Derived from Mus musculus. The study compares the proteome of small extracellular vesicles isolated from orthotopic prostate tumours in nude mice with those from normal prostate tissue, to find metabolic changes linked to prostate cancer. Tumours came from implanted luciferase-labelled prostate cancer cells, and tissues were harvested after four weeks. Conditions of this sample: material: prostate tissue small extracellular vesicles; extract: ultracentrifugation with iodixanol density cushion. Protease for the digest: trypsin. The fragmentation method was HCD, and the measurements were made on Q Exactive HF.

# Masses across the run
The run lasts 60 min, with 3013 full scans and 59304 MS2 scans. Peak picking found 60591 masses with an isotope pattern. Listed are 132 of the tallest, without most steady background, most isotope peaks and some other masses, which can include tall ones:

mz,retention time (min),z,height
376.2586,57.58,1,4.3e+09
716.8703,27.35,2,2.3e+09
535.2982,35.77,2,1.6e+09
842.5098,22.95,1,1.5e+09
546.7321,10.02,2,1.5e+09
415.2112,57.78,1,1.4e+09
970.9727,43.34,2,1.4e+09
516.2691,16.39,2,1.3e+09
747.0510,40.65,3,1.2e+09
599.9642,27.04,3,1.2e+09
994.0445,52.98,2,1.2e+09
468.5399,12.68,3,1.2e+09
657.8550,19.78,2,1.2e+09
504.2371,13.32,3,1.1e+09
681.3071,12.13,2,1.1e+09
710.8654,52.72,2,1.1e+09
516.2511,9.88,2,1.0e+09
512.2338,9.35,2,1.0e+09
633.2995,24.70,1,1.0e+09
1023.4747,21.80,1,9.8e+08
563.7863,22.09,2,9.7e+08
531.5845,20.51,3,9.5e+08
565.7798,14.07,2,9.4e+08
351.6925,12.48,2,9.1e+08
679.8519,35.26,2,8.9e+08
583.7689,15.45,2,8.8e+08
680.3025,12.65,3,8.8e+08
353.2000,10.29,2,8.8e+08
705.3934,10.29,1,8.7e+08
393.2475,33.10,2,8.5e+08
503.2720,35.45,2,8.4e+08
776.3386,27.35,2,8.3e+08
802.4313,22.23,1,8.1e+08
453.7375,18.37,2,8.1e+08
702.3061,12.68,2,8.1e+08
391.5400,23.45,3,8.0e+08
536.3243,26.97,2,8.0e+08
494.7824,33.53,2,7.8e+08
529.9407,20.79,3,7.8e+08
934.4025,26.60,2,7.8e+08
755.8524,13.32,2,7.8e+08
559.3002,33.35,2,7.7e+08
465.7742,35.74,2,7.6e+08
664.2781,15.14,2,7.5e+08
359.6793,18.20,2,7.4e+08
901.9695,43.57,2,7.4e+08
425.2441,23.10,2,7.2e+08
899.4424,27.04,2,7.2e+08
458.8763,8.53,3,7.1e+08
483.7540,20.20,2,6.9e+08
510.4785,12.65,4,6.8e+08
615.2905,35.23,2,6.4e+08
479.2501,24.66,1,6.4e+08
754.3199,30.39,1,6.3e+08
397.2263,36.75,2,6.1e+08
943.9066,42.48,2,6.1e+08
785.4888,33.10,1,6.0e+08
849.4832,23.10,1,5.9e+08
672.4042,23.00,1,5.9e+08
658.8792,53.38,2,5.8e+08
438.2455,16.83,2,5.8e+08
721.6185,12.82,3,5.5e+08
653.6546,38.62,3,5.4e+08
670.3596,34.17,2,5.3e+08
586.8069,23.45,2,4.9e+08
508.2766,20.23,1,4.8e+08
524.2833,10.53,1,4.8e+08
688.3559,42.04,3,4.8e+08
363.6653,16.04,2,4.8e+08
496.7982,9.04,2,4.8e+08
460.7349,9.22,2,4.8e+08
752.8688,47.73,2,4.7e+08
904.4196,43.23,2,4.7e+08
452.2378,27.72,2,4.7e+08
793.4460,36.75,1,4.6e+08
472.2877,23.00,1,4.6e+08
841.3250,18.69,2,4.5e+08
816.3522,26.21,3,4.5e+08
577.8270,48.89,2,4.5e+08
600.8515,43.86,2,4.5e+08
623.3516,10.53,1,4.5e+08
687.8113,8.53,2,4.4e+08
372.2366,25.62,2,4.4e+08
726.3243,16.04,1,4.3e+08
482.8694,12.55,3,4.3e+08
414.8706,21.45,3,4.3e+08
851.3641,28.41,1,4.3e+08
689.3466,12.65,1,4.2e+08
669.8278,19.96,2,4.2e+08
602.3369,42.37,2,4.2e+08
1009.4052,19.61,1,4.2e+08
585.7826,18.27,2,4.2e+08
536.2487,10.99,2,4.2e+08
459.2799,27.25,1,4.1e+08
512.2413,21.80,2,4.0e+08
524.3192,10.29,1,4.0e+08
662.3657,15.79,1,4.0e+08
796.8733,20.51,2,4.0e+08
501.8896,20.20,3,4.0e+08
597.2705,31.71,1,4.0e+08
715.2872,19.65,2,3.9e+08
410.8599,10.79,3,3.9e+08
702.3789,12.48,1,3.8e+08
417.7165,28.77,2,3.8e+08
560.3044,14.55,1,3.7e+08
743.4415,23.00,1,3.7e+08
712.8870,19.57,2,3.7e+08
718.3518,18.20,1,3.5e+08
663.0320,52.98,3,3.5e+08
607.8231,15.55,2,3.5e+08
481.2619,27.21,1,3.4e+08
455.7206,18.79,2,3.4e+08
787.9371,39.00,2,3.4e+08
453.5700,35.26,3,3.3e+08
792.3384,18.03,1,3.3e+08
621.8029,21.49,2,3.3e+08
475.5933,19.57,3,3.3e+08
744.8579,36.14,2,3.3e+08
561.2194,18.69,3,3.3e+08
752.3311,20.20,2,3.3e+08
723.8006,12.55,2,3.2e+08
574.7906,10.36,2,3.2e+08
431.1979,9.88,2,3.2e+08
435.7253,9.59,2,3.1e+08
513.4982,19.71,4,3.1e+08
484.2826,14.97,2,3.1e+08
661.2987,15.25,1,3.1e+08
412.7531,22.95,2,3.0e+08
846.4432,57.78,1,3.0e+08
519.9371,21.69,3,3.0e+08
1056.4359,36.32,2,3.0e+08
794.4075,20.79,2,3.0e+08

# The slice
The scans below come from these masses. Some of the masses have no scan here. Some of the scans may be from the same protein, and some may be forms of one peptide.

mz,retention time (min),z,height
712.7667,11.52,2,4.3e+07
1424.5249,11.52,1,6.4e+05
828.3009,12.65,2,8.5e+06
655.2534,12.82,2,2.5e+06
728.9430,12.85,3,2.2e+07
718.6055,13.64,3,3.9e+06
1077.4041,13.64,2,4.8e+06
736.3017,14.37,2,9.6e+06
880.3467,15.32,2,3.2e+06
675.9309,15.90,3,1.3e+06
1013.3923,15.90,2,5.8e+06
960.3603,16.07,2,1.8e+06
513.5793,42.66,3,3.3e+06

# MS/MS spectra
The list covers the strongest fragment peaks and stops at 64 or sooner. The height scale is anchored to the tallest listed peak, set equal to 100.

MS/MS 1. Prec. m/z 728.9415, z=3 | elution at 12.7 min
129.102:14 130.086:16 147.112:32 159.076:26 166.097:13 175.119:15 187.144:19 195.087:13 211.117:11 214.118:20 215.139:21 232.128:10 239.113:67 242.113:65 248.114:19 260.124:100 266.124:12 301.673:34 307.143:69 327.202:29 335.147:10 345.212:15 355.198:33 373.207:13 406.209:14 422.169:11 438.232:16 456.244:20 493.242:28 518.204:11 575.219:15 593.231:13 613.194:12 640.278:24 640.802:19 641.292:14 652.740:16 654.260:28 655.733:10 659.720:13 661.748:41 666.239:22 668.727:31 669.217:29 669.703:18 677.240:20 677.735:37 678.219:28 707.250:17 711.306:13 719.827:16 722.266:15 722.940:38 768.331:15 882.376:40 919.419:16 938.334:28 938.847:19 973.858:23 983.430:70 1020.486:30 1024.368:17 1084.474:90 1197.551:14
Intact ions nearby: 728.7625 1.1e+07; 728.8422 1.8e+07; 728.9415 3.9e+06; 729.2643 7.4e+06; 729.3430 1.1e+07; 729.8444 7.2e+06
Fragment annotation:
m/z 147.112: y(1)
m/z 422.169: y(3)
m/z 666.239: y(11)²⁺
m/z 938.334: y(16)²⁺
m/z 973.858: y(17)²⁺
m/z 239.113: b(2)
m/z 129.102: y(1)-H2O
m/z 130.086: y(1)-NH3
m/z 211.117: a(2)
m/z 722.940: parent-H2O³⁺
Peptide matches:
#1 HTAPTAC(cam)DGPC(cam)VEGC(cam)QC(cam)DK with a sodium ion in place of a proton (+21.982 Da); the site is not settled, probability 30%

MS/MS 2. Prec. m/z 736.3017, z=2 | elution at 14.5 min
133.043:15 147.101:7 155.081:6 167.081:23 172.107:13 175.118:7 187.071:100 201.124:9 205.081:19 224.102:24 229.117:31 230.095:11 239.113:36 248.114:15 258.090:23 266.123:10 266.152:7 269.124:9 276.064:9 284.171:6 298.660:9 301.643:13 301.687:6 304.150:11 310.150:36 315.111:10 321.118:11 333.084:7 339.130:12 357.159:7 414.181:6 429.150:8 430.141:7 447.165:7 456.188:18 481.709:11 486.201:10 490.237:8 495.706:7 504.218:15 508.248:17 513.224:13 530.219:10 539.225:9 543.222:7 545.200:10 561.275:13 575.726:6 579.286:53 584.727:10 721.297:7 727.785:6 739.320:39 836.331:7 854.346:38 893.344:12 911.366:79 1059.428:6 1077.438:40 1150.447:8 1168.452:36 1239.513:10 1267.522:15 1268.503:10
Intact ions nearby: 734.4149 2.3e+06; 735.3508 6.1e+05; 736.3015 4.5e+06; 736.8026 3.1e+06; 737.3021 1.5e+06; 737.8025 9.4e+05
Fragment annotation:
m/z 205.081: y(2)
m/z 304.150: y(3)
m/z 239.113: b(2)
m/z 310.150: b(3)
m/z 508.248: b(5)
m/z 579.286: b(6)
m/z 739.320: b(7)
m/z 854.346: b(8)
m/z 911.366: b(9)
m/z 456.188: b(9)²⁺
m/z 1168.452: b(11)
m/z 584.727: b(11)²⁺
m/z 1267.522: b(12)
m/z 187.071: y(2)-H2O
m/z 543.222: y(5)-H2O
m/z 490.237: b(5)-H2O
m/z 561.275: b(6)-H2O
m/z 836.331: b(8)-H2O
m/z 495.706: b(10)-H2O²⁺
m/z 1150.447: b(11)-H2O
m/z 575.726: b(11)-H2O²⁺
m/z 727.785: parent-NH3²⁺
m/z 155.081: internal GP
m/z 201.124: internal VE-CO
m/z 229.117: internal VE
m/z 230.095: internal PC(cam)-CO
m/z 258.090: internal PC(cam)
m/z 276.064: internal C(cam)D
m/z 315.111: internal GPC(cam)
m/z 333.084: internal C(cam)DG
m/z 357.159: internal PC(cam)V
m/z 414.181: internal GPC(cam)V
m/z 430.141: internal C(cam)DGP
m/z 486.201: internal PC(cam)VE
m/z 545.200: internal PTAC(cam)D
m/z 133.043: imm(C(cam))
Peptide matches:
#1 HTAPTAC(cam)DGPC(cam)VEG, probability 99%

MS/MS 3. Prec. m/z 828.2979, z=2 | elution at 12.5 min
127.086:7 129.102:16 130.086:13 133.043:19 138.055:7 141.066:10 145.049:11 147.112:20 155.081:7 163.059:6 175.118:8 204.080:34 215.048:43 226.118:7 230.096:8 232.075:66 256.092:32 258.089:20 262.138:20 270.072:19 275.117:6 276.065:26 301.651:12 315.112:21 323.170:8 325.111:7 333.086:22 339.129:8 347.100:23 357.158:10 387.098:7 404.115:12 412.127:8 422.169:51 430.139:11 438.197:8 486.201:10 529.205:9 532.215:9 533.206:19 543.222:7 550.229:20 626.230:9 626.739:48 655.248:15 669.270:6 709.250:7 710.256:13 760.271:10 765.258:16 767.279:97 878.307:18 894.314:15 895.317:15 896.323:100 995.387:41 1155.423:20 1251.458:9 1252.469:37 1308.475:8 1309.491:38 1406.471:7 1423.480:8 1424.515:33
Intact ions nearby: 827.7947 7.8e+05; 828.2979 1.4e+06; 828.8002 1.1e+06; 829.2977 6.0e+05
Fragment annotation:
m/z 147.112: y(1)
m/z 262.138: y(2)
m/z 422.169: y(3)
m/z 550.229: y(4)
m/z 710.256: y(5)
m/z 767.279: y(6)
m/z 896.323: y(7)
m/z 995.387: y(8)
m/z 1155.423: y(9)
m/z 1252.469: y(10)
m/z 626.739: y(10)²⁺
m/z 1309.491: y(11)
m/z 655.248: y(11)²⁺
m/z 1424.515: y(12)
m/z 232.075: b(2)
m/z 347.100: b(3)
m/z 760.271: b(7)
m/z 129.102: y(1)-H2O
m/z 130.086: y(1)-NH3
m/z 532.215: y(4)-H2O
m/z 878.307: y(7)-H2O
m/z 204.080: a(2)
m/z 127.086: internal GP-CO
m/z 155.081: internal GP
m/z 230.096: internal PC(cam)-CO
m/z 258.089: internal PC(cam)
m/z 276.065: internal C(cam)D
m/z 315.112: internal GPC(cam)
m/z 333.086: internal C(cam)DG
m/z 357.158: internal PC(cam)V
m/z 430.139: internal C(cam)DGP
m/z 486.201: internal PC(cam)VE
m/z 543.222: internal PC(cam)VEG
m/z 133.043: imm(C(cam))
Peptide matches:
#1 AC(cam)DGPC(cam)VEGC(cam)QC(cam)DK, probability 99%

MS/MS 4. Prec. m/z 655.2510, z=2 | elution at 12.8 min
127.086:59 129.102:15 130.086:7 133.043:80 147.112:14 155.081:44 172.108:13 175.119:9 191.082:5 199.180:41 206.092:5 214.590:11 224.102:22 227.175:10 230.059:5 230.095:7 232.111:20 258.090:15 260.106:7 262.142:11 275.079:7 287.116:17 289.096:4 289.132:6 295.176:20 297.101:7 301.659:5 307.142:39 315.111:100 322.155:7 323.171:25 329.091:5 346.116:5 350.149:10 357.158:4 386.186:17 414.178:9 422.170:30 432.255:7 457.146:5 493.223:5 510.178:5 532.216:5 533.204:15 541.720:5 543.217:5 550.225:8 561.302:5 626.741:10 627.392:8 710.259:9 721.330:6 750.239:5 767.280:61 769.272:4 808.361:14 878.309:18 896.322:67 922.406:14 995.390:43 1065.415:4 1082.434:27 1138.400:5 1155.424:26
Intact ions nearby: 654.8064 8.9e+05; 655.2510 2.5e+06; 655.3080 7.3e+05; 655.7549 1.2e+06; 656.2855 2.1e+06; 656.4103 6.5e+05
Compared with scan 3, the neutral mass is about 346.09 Da lighter. The peaks in common include that scan's y(3), y(4), y(5), y(6), y(7), y(8), y(9) and y(10)²⁺. Moved by the same mass: that scan's b(7) to 414.178 (b(4) here).
Fragment annotation:
m/z 147.112: y(1)
m/z 262.142: y(2)
m/z 422.170: y(3)
m/z 550.225: y(4)
m/z 710.259: y(5)
m/z 767.280: y(6)
m/z 896.322: y(7)
m/z 995.390: y(8)
m/z 1155.424: y(9)
m/z 626.741: y(10)²⁺
m/z 155.081: b(2)
m/z 315.111: b(3)
m/z 414.178: b(4)
m/z 543.217: b(5)
m/z 129.102: y(1)-H2O
m/z 130.086: y(1)-NH3
m/z 532.216: y(4)-H2O
m/z 533.204: y(4)-NH3
m/z 878.309: y(7)-H2O
m/z 1138.400: y(9)-NH3
m/z 297.101: b(3)-H2O
m/z 127.086: a(2)
m/z 287.116: a(3)
m/z 386.186: a(4)
m/z 230.095: internal PC(cam)-CO
m/z 232.111: internal C(cam)V-CO
m/z 258.090: internal PC(cam)
m/z 260.106: internal C(cam)V
m/z 289.096: internal C(cam)Q
m/z 346.116: internal GC(cam)Q
m/z 357.158: internal PC(cam)V
m/z 133.043: imm(C(cam))
Peptide matches:
#1 GPC(cam)VEGC(cam)QC(cam)DK, probability 99%

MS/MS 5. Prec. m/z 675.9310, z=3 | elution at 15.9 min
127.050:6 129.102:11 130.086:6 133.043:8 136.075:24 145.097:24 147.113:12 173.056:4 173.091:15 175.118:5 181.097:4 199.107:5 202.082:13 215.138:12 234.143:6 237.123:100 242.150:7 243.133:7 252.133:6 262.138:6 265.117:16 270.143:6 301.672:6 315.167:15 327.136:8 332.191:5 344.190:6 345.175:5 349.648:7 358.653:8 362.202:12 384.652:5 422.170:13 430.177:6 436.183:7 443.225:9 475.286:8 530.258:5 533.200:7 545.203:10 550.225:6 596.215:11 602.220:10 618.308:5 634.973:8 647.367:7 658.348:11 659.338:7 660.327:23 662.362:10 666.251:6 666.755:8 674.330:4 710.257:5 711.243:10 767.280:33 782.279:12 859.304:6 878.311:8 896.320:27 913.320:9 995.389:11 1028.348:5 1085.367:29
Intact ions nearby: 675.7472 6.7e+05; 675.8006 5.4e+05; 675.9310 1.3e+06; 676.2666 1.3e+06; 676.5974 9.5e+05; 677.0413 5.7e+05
Relative to scan 3, the neutral mass is about 370.19 Da heavier. The peaks in common include that scan's y(1), y(2), y(3), y(4), y(5), y(6), y(7) and y(8).
Fragment annotation:
m/z 147.113: y(1)
m/z 262.138: y(2)
m/z 422.170: y(3)
m/z 550.225: y(4)
m/z 710.257: y(5)
m/z 767.280: y(6)
m/z 896.320: y(7)
m/z 995.389: y(8)
m/z 173.091: b(2)
m/z 270.143: b(3)
m/z 129.102: y(1)-H2O
m/z 130.086: y(1)-NH3
m/z 533.200: y(4)-NH3
m/z 878.311: y(7)-H2O
m/z 252.133: b(3)-H2O
m/z 145.097: a(2)
m/z 242.150: a(3)
m/z 430.177: internal PTAC(cam)
m/z 545.203: internal PTAC(cam)D
m/z 602.220: internal PTAC(cam)DG
m/z 133.043: imm(C(cam))
Peptide matches:
#1 TAPTAC(cam)DGPC(cam)VEGC(cam)QC(cam)DK, probability 99%

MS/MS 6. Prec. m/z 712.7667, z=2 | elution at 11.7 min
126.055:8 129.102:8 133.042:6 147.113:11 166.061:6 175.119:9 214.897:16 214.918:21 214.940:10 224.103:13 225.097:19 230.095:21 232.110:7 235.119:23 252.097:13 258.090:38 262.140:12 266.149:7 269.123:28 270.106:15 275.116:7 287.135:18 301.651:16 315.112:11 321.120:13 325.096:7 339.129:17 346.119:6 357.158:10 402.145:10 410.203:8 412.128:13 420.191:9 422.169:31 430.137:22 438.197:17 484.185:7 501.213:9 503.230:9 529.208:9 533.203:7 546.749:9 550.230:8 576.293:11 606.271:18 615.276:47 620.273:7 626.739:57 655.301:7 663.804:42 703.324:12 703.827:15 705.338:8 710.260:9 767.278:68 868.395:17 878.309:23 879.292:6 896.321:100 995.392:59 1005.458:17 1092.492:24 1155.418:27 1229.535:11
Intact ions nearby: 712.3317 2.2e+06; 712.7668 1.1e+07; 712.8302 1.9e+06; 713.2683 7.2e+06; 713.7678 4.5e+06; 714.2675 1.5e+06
Relative to scan 4, the neutral mass is about 115.03 Da heavier. The peaks in common include that scan's y(3), y(4), y(5), y(6), y(7), y(8), y(9) and y(10)²⁺. Shifted by that mass: that scan's b(2) to 270.106 (b(3) here), b(3) to 430.137 (b(4) here), b(4) to 529.208 (b(5) here).
Fragment annotation:
m/z 147.113: y(1)
m/z 262.140: y(2)
m/z 422.169: y(3)
m/z 550.230: y(4)
m/z 710.260: y(5)
m/z 767.278: y(6)
m/z 896.321: y(7)
m/z 995.392: y(8)
m/z 1155.418: y(9)
m/z 626.739: y(10)²⁺
m/z 270.106: b(3)
m/z 430.137: b(4)
m/z 529.208: b(5)
m/z 129.102: y(1)-H2O
m/z 533.203: y(4)-NH3
m/z 878.309: y(7)-H2O
m/z 879.292: y(7)-NH3
m/z 252.097: b(3)-H2O
m/z 412.128: b(4)-H2O
m/z 402.145: a(4)
m/z 501.213: a(5)
m/z 230.095: internal PC(cam)-CO
m/z 258.090: internal PC(cam)
m/z 315.112: internal GPC(cam)
m/z 346.119: internal GC(cam)Q
m/z 357.158: internal PC(cam)V
m/z 133.042: imm(C(cam))
Peptide matches:
#1 DGPC(cam)VEGC(cam)QC(cam)DK, probability 99%

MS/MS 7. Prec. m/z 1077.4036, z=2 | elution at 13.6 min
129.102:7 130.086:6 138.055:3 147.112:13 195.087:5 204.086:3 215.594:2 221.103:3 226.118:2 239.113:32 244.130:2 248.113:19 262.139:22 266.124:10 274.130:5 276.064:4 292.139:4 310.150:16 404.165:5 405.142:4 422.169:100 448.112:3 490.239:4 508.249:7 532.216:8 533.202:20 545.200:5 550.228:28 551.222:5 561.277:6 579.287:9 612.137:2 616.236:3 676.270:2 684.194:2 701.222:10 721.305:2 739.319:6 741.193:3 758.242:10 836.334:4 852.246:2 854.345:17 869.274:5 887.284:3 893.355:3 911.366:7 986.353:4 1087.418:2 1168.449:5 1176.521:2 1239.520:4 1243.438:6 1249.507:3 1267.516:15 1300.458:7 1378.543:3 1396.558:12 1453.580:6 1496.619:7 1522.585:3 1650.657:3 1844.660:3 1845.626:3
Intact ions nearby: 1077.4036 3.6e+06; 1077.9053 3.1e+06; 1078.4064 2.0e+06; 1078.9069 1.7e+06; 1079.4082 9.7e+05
Against scan 5, this peptide measures about 128.02 Da heavier. Shared peaks include that scan's y(1), y(2), y(3) and y(4).
Fragment annotation:
m/z 147.112: y(1)
m/z 262.139: y(2)
m/z 422.169: y(3)
m/z 550.228: y(4)
m/z 701.222: y(5)
m/z 758.242: y(6)
m/z 887.284: y(7)
m/z 986.353: y(8)
m/z 1243.438: y(10)
m/z 1300.458: y(11)
m/z 1844.660: y(16)
m/z 239.113: b(2)
m/z 310.150: b(3)
m/z 508.249: b(5)
m/z 579.287: b(6)
m/z 739.319: b(7)
m/z 854.345: b(8)
m/z 911.366: b(9)
m/z 1168.449: b(11)
m/z 1267.516: b(12)
m/z 1396.558: b(13)
m/z 1453.580: b(14)
m/z 129.102: y(1)-H2O
m/z 130.086: y(1)-NH3
m/z 244.130: y(2)-H2O
m/z 405.142: y(3)-NH3
m/z 532.216: y(4)-H2O
m/z 533.202: y(4)-NH3
m/z 684.194: y(5)-NH3
m/z 869.274: y(7)-H2O
m/z 221.103: b(2)-H2O
m/z 292.139: b(3)-H2O
m/z 490.239: b(5)-H2O
m/z 561.277: b(6)-H2O
m/z 721.305: b(7)-H2O
m/z 836.334: b(8)-H2O
m/z 893.355: b(9)-H2O
m/z 1249.507: b(12)-H2O
m/z 1378.543: b(13)-H2O
m/z 1239.520: a(12)
m/z 276.064: internal C(cam)D
m/z 545.200: internal PTAC(cam)D
Peptide matches:
#1 HTAPTAC(cam)DGPC(cam)VEGC(triox)QC(cam)DK, probability 90%

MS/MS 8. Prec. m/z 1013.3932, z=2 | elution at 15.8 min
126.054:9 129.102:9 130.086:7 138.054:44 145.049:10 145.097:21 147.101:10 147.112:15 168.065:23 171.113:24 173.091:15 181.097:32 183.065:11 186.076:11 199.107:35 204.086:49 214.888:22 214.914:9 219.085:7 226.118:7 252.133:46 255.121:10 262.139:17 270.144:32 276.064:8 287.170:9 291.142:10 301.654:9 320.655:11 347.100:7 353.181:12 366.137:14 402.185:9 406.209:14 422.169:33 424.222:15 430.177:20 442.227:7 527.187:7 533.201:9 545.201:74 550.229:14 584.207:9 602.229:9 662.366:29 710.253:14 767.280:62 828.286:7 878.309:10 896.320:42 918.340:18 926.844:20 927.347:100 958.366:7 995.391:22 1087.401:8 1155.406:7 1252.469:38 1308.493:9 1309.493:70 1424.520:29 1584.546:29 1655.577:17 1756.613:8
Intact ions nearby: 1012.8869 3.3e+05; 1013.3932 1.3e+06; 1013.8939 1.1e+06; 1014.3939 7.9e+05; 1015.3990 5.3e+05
The same neutral mass as scan 5, in a different charge state and at about the same time. Shared peaks include scan 5's y(1), y(2), y(3), y(4), y(5), y(6), y(7) and y(8).
Fragment annotation:
m/z 147.112: y(1)
m/z 262.139: y(2)
m/z 422.169: y(3)
m/z 550.229: y(4)
m/z 710.253: y(5)
m/z 767.280: y(6)
m/z 896.320: y(7)
m/z 995.391: y(8)
m/z 1252.469: y(10)
m/z 1309.493: y(11)
m/z 1424.520: y(12)
m/z 1584.546: y(13)
m/z 1655.577: y(14)
m/z 927.347: y(16)²⁺
m/z 173.091: b(2)
m/z 270.144: b(3)
m/z 442.227: b(5)
m/z 129.102: y(1)-H2O
m/z 130.086: y(1)-NH3
m/z 533.201: y(4)-NH3
m/z 878.309: y(7)-H2O
m/z 918.340: y(16)-H2O²⁺
m/z 252.133: b(3)-H2O
m/z 353.181: b(4)-H2O
m/z 424.222: b(5)-H2O
m/z 145.097: a(2)
m/z 171.113: internal PT-CO
m/z 181.097: internal PT-H2O
m/z 199.107: internal PT
m/z 276.064: internal C(cam)D
m/z 347.100: internal AC(cam)D
m/z 430.177: internal PTAC(cam)
m/z 545.201: internal PTAC(cam)D
Peptide matches:
#1 TAPTAC(cam)DGPC(cam)VEGC(cam)QC(cam)DK, probability 99%

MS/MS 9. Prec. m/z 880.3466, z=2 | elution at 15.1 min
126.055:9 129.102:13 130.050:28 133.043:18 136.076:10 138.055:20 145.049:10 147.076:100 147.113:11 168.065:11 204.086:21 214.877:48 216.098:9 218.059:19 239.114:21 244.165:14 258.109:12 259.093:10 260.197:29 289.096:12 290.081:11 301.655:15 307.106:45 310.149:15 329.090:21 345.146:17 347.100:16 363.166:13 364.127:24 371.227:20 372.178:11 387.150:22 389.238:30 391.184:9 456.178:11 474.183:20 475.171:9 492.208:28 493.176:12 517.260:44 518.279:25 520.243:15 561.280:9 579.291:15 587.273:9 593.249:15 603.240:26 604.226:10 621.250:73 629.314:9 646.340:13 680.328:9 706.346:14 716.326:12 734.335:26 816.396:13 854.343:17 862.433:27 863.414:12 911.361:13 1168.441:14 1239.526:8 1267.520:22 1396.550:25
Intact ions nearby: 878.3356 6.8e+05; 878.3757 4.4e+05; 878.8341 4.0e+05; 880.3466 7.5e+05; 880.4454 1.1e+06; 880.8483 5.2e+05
Relative to scan 2, the neutral mass is about 288.09 Da heavier. The peaks in common include that scan's b(2), b(3), b(6), b(8), b(9), b(11) and b(12). Moved by the same mass: scan 2's y(2) to 493.176 (y(4) here).
Fragment annotation:
m/z 147.076: y(1)
m/z 307.106: y(2)
m/z 364.127: y(3)
m/z 493.176: y(4)
m/z 239.114: b(2)
m/z 310.149: b(3)
m/z 579.291: b(6)
m/z 854.343: b(8)
m/z 911.361: b(9)
m/z 1168.441: b(11)
m/z 1267.520: b(12)
m/z 1396.550: b(13)
m/z 130.050: y(1)-NH3
m/z 289.096: y(2)-H2O
m/z 290.081: y(2)-NH3
m/z 347.100: y(3)-NH3
m/z 561.280: b(6)-H2O
m/z 1239.526: a(12)
m/z 133.043: imm(C(cam))
Peptide matches:
#1 HTAPTAC(cam)DGPC(cam)VEGC(cam)Q, probability 99%

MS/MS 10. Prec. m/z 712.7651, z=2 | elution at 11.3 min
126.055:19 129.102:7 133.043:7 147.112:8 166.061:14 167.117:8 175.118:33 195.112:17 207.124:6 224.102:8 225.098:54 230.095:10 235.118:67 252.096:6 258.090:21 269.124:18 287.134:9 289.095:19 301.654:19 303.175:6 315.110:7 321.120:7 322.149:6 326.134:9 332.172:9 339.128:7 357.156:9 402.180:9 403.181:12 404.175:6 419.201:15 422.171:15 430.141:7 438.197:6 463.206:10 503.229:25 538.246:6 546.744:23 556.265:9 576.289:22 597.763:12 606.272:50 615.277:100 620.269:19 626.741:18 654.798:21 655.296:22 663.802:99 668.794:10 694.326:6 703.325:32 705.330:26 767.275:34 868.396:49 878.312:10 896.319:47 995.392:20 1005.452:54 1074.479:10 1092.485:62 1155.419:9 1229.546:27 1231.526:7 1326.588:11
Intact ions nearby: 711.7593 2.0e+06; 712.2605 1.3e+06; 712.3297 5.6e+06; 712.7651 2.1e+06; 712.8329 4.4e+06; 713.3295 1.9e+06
The same precursor as scan 6 and at about the same time. Shared peaks include scan 6's b(4), y(1), y(3), y(6), y(7), y(8), y(9) and y(10)²⁺.
Fragment annotation:
m/z 147.112: y(1)
m/z 422.171: y(3)
m/z 767.275: y(6)
m/z 896.319: y(7)
m/z 995.392: y(8)
m/z 1155.419: y(9)
m/z 626.741: y(10)²⁺
m/z 430.141: b(4)
m/z 129.102: y(1)-H2O
m/z 878.312: y(7)-H2O
m/z 252.096: b(3)-H2O
m/z 133.043: imm(C(cam))
Peptide matches:
#1 DGPC(cam)VEGC(cam)QC(cam)DK, probability 90%

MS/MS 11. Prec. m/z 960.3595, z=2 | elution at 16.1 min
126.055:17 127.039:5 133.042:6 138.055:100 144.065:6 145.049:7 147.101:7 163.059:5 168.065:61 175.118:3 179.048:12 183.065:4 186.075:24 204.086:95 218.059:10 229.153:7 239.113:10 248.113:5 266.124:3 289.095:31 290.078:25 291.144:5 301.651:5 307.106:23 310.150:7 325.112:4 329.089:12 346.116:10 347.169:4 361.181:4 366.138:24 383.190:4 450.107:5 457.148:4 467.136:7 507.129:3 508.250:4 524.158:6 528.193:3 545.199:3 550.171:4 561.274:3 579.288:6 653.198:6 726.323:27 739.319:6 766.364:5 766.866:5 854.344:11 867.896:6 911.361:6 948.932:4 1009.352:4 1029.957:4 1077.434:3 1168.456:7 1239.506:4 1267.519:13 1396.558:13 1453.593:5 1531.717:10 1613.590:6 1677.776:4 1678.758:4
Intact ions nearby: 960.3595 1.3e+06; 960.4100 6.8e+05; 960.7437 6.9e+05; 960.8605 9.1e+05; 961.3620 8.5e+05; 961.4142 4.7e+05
Compared with scan 9, this peptide measures about 160.03 Da heavier. The peaks in common include that scan's b(2), b(3), b(6), b(8), b(9), b(11), b(12) and b(13). Shifted by that mass: scan 9's y(1) to 307.106 (y(2) here), y(2) to 467.136 (y(3) here), y(3) to 524.158 (y(4) here), y(4) to 653.198 (y(5) here).
Fragment annotation:
m/z 179.048: y(1)
m/z 307.106: y(2)
m/z 467.136: y(3)
m/z 524.158: y(4)
m/z 653.198: y(5)
m/z 1009.352: y(8)
m/z 239.113: b(2)
m/z 310.150: b(3)
m/z 508.250: b(5)
m/z 579.288: b(6)
m/z 739.319: b(7)
m/z 854.344: b(8)
m/z 911.361: b(9)
m/z 1168.456: b(11)
m/z 1267.519: b(12)
m/z 1396.558: b(13)
m/z 1453.593: b(14)
m/z 289.095: y(2)-H2O
m/z 290.078: y(2)-NH3
m/z 450.107: y(3)-NH3
m/z 507.129: y(4)-NH3
m/z 561.274: b(6)-H2O
m/z 346.116: internal GC(cam)Q
m/z 545.199: internal PTAC(cam)D
m/z 133.042: imm(C(cam))
Peptide matches:
#1 HTAPTAC(cam)DGPC(cam)VEGC(cam)QC(cam), probability 99%

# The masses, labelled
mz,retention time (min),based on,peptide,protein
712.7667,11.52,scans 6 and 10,DGPC(cam)VEGC(cam)QC(cam)DK,Fcgbpl1
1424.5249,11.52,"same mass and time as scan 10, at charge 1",DGPC(cam)VEGC(cam)QC(cam)DK,Fcgbpl1
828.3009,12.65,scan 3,AC(cam)DGPC(cam)VEGC(cam)QC(cam)DK,Fcgbpl1
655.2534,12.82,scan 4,GPC(cam)VEGC(cam)QC(cam)DK,Fcgbpl1
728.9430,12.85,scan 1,"HTAPTAC(cam)DGPC(cam)VEGC(cam)QC(cam)DK plus a sodium ion in place of a proton (+21.982 Da), site not determined (only a guess)","Fcgbpl1, if the peptide is right"
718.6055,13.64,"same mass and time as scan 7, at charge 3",HTAPTAC(cam)DGPC(cam)VEGC(triox)QC(cam)DK,Fcgbpl1
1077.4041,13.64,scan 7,HTAPTAC(cam)DGPC(cam)VEGC(triox)QC(cam)DK,Fcgbpl1
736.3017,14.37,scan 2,HTAPTAC(cam)DGPC(cam)VEG,Fcgbpl1
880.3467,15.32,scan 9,HTAPTAC(cam)DGPC(cam)VEGC(cam)Q,Fcgbpl1
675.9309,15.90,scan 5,TAPTAC(cam)DGPC(cam)VEGC(cam)QC(cam)DK,Fcgbpl1
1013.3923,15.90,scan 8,TAPTAC(cam)DGPC(cam)VEGC(cam)QC(cam)DK,Fcgbpl1
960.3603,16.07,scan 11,HTAPTAC(cam)DGPC(cam)VEGC(cam)QC(cam),Fcgbpl1
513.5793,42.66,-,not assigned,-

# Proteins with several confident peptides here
- Scans 2, 3, 4, 5, 6, 7, 8, 9, 10 and 11: 8 peptides of Mucin-2 (Fcgbpl1, E9PVG8). These scans cover residues 1552-1570 of its 2581 residues. Scan 1 may belong here too.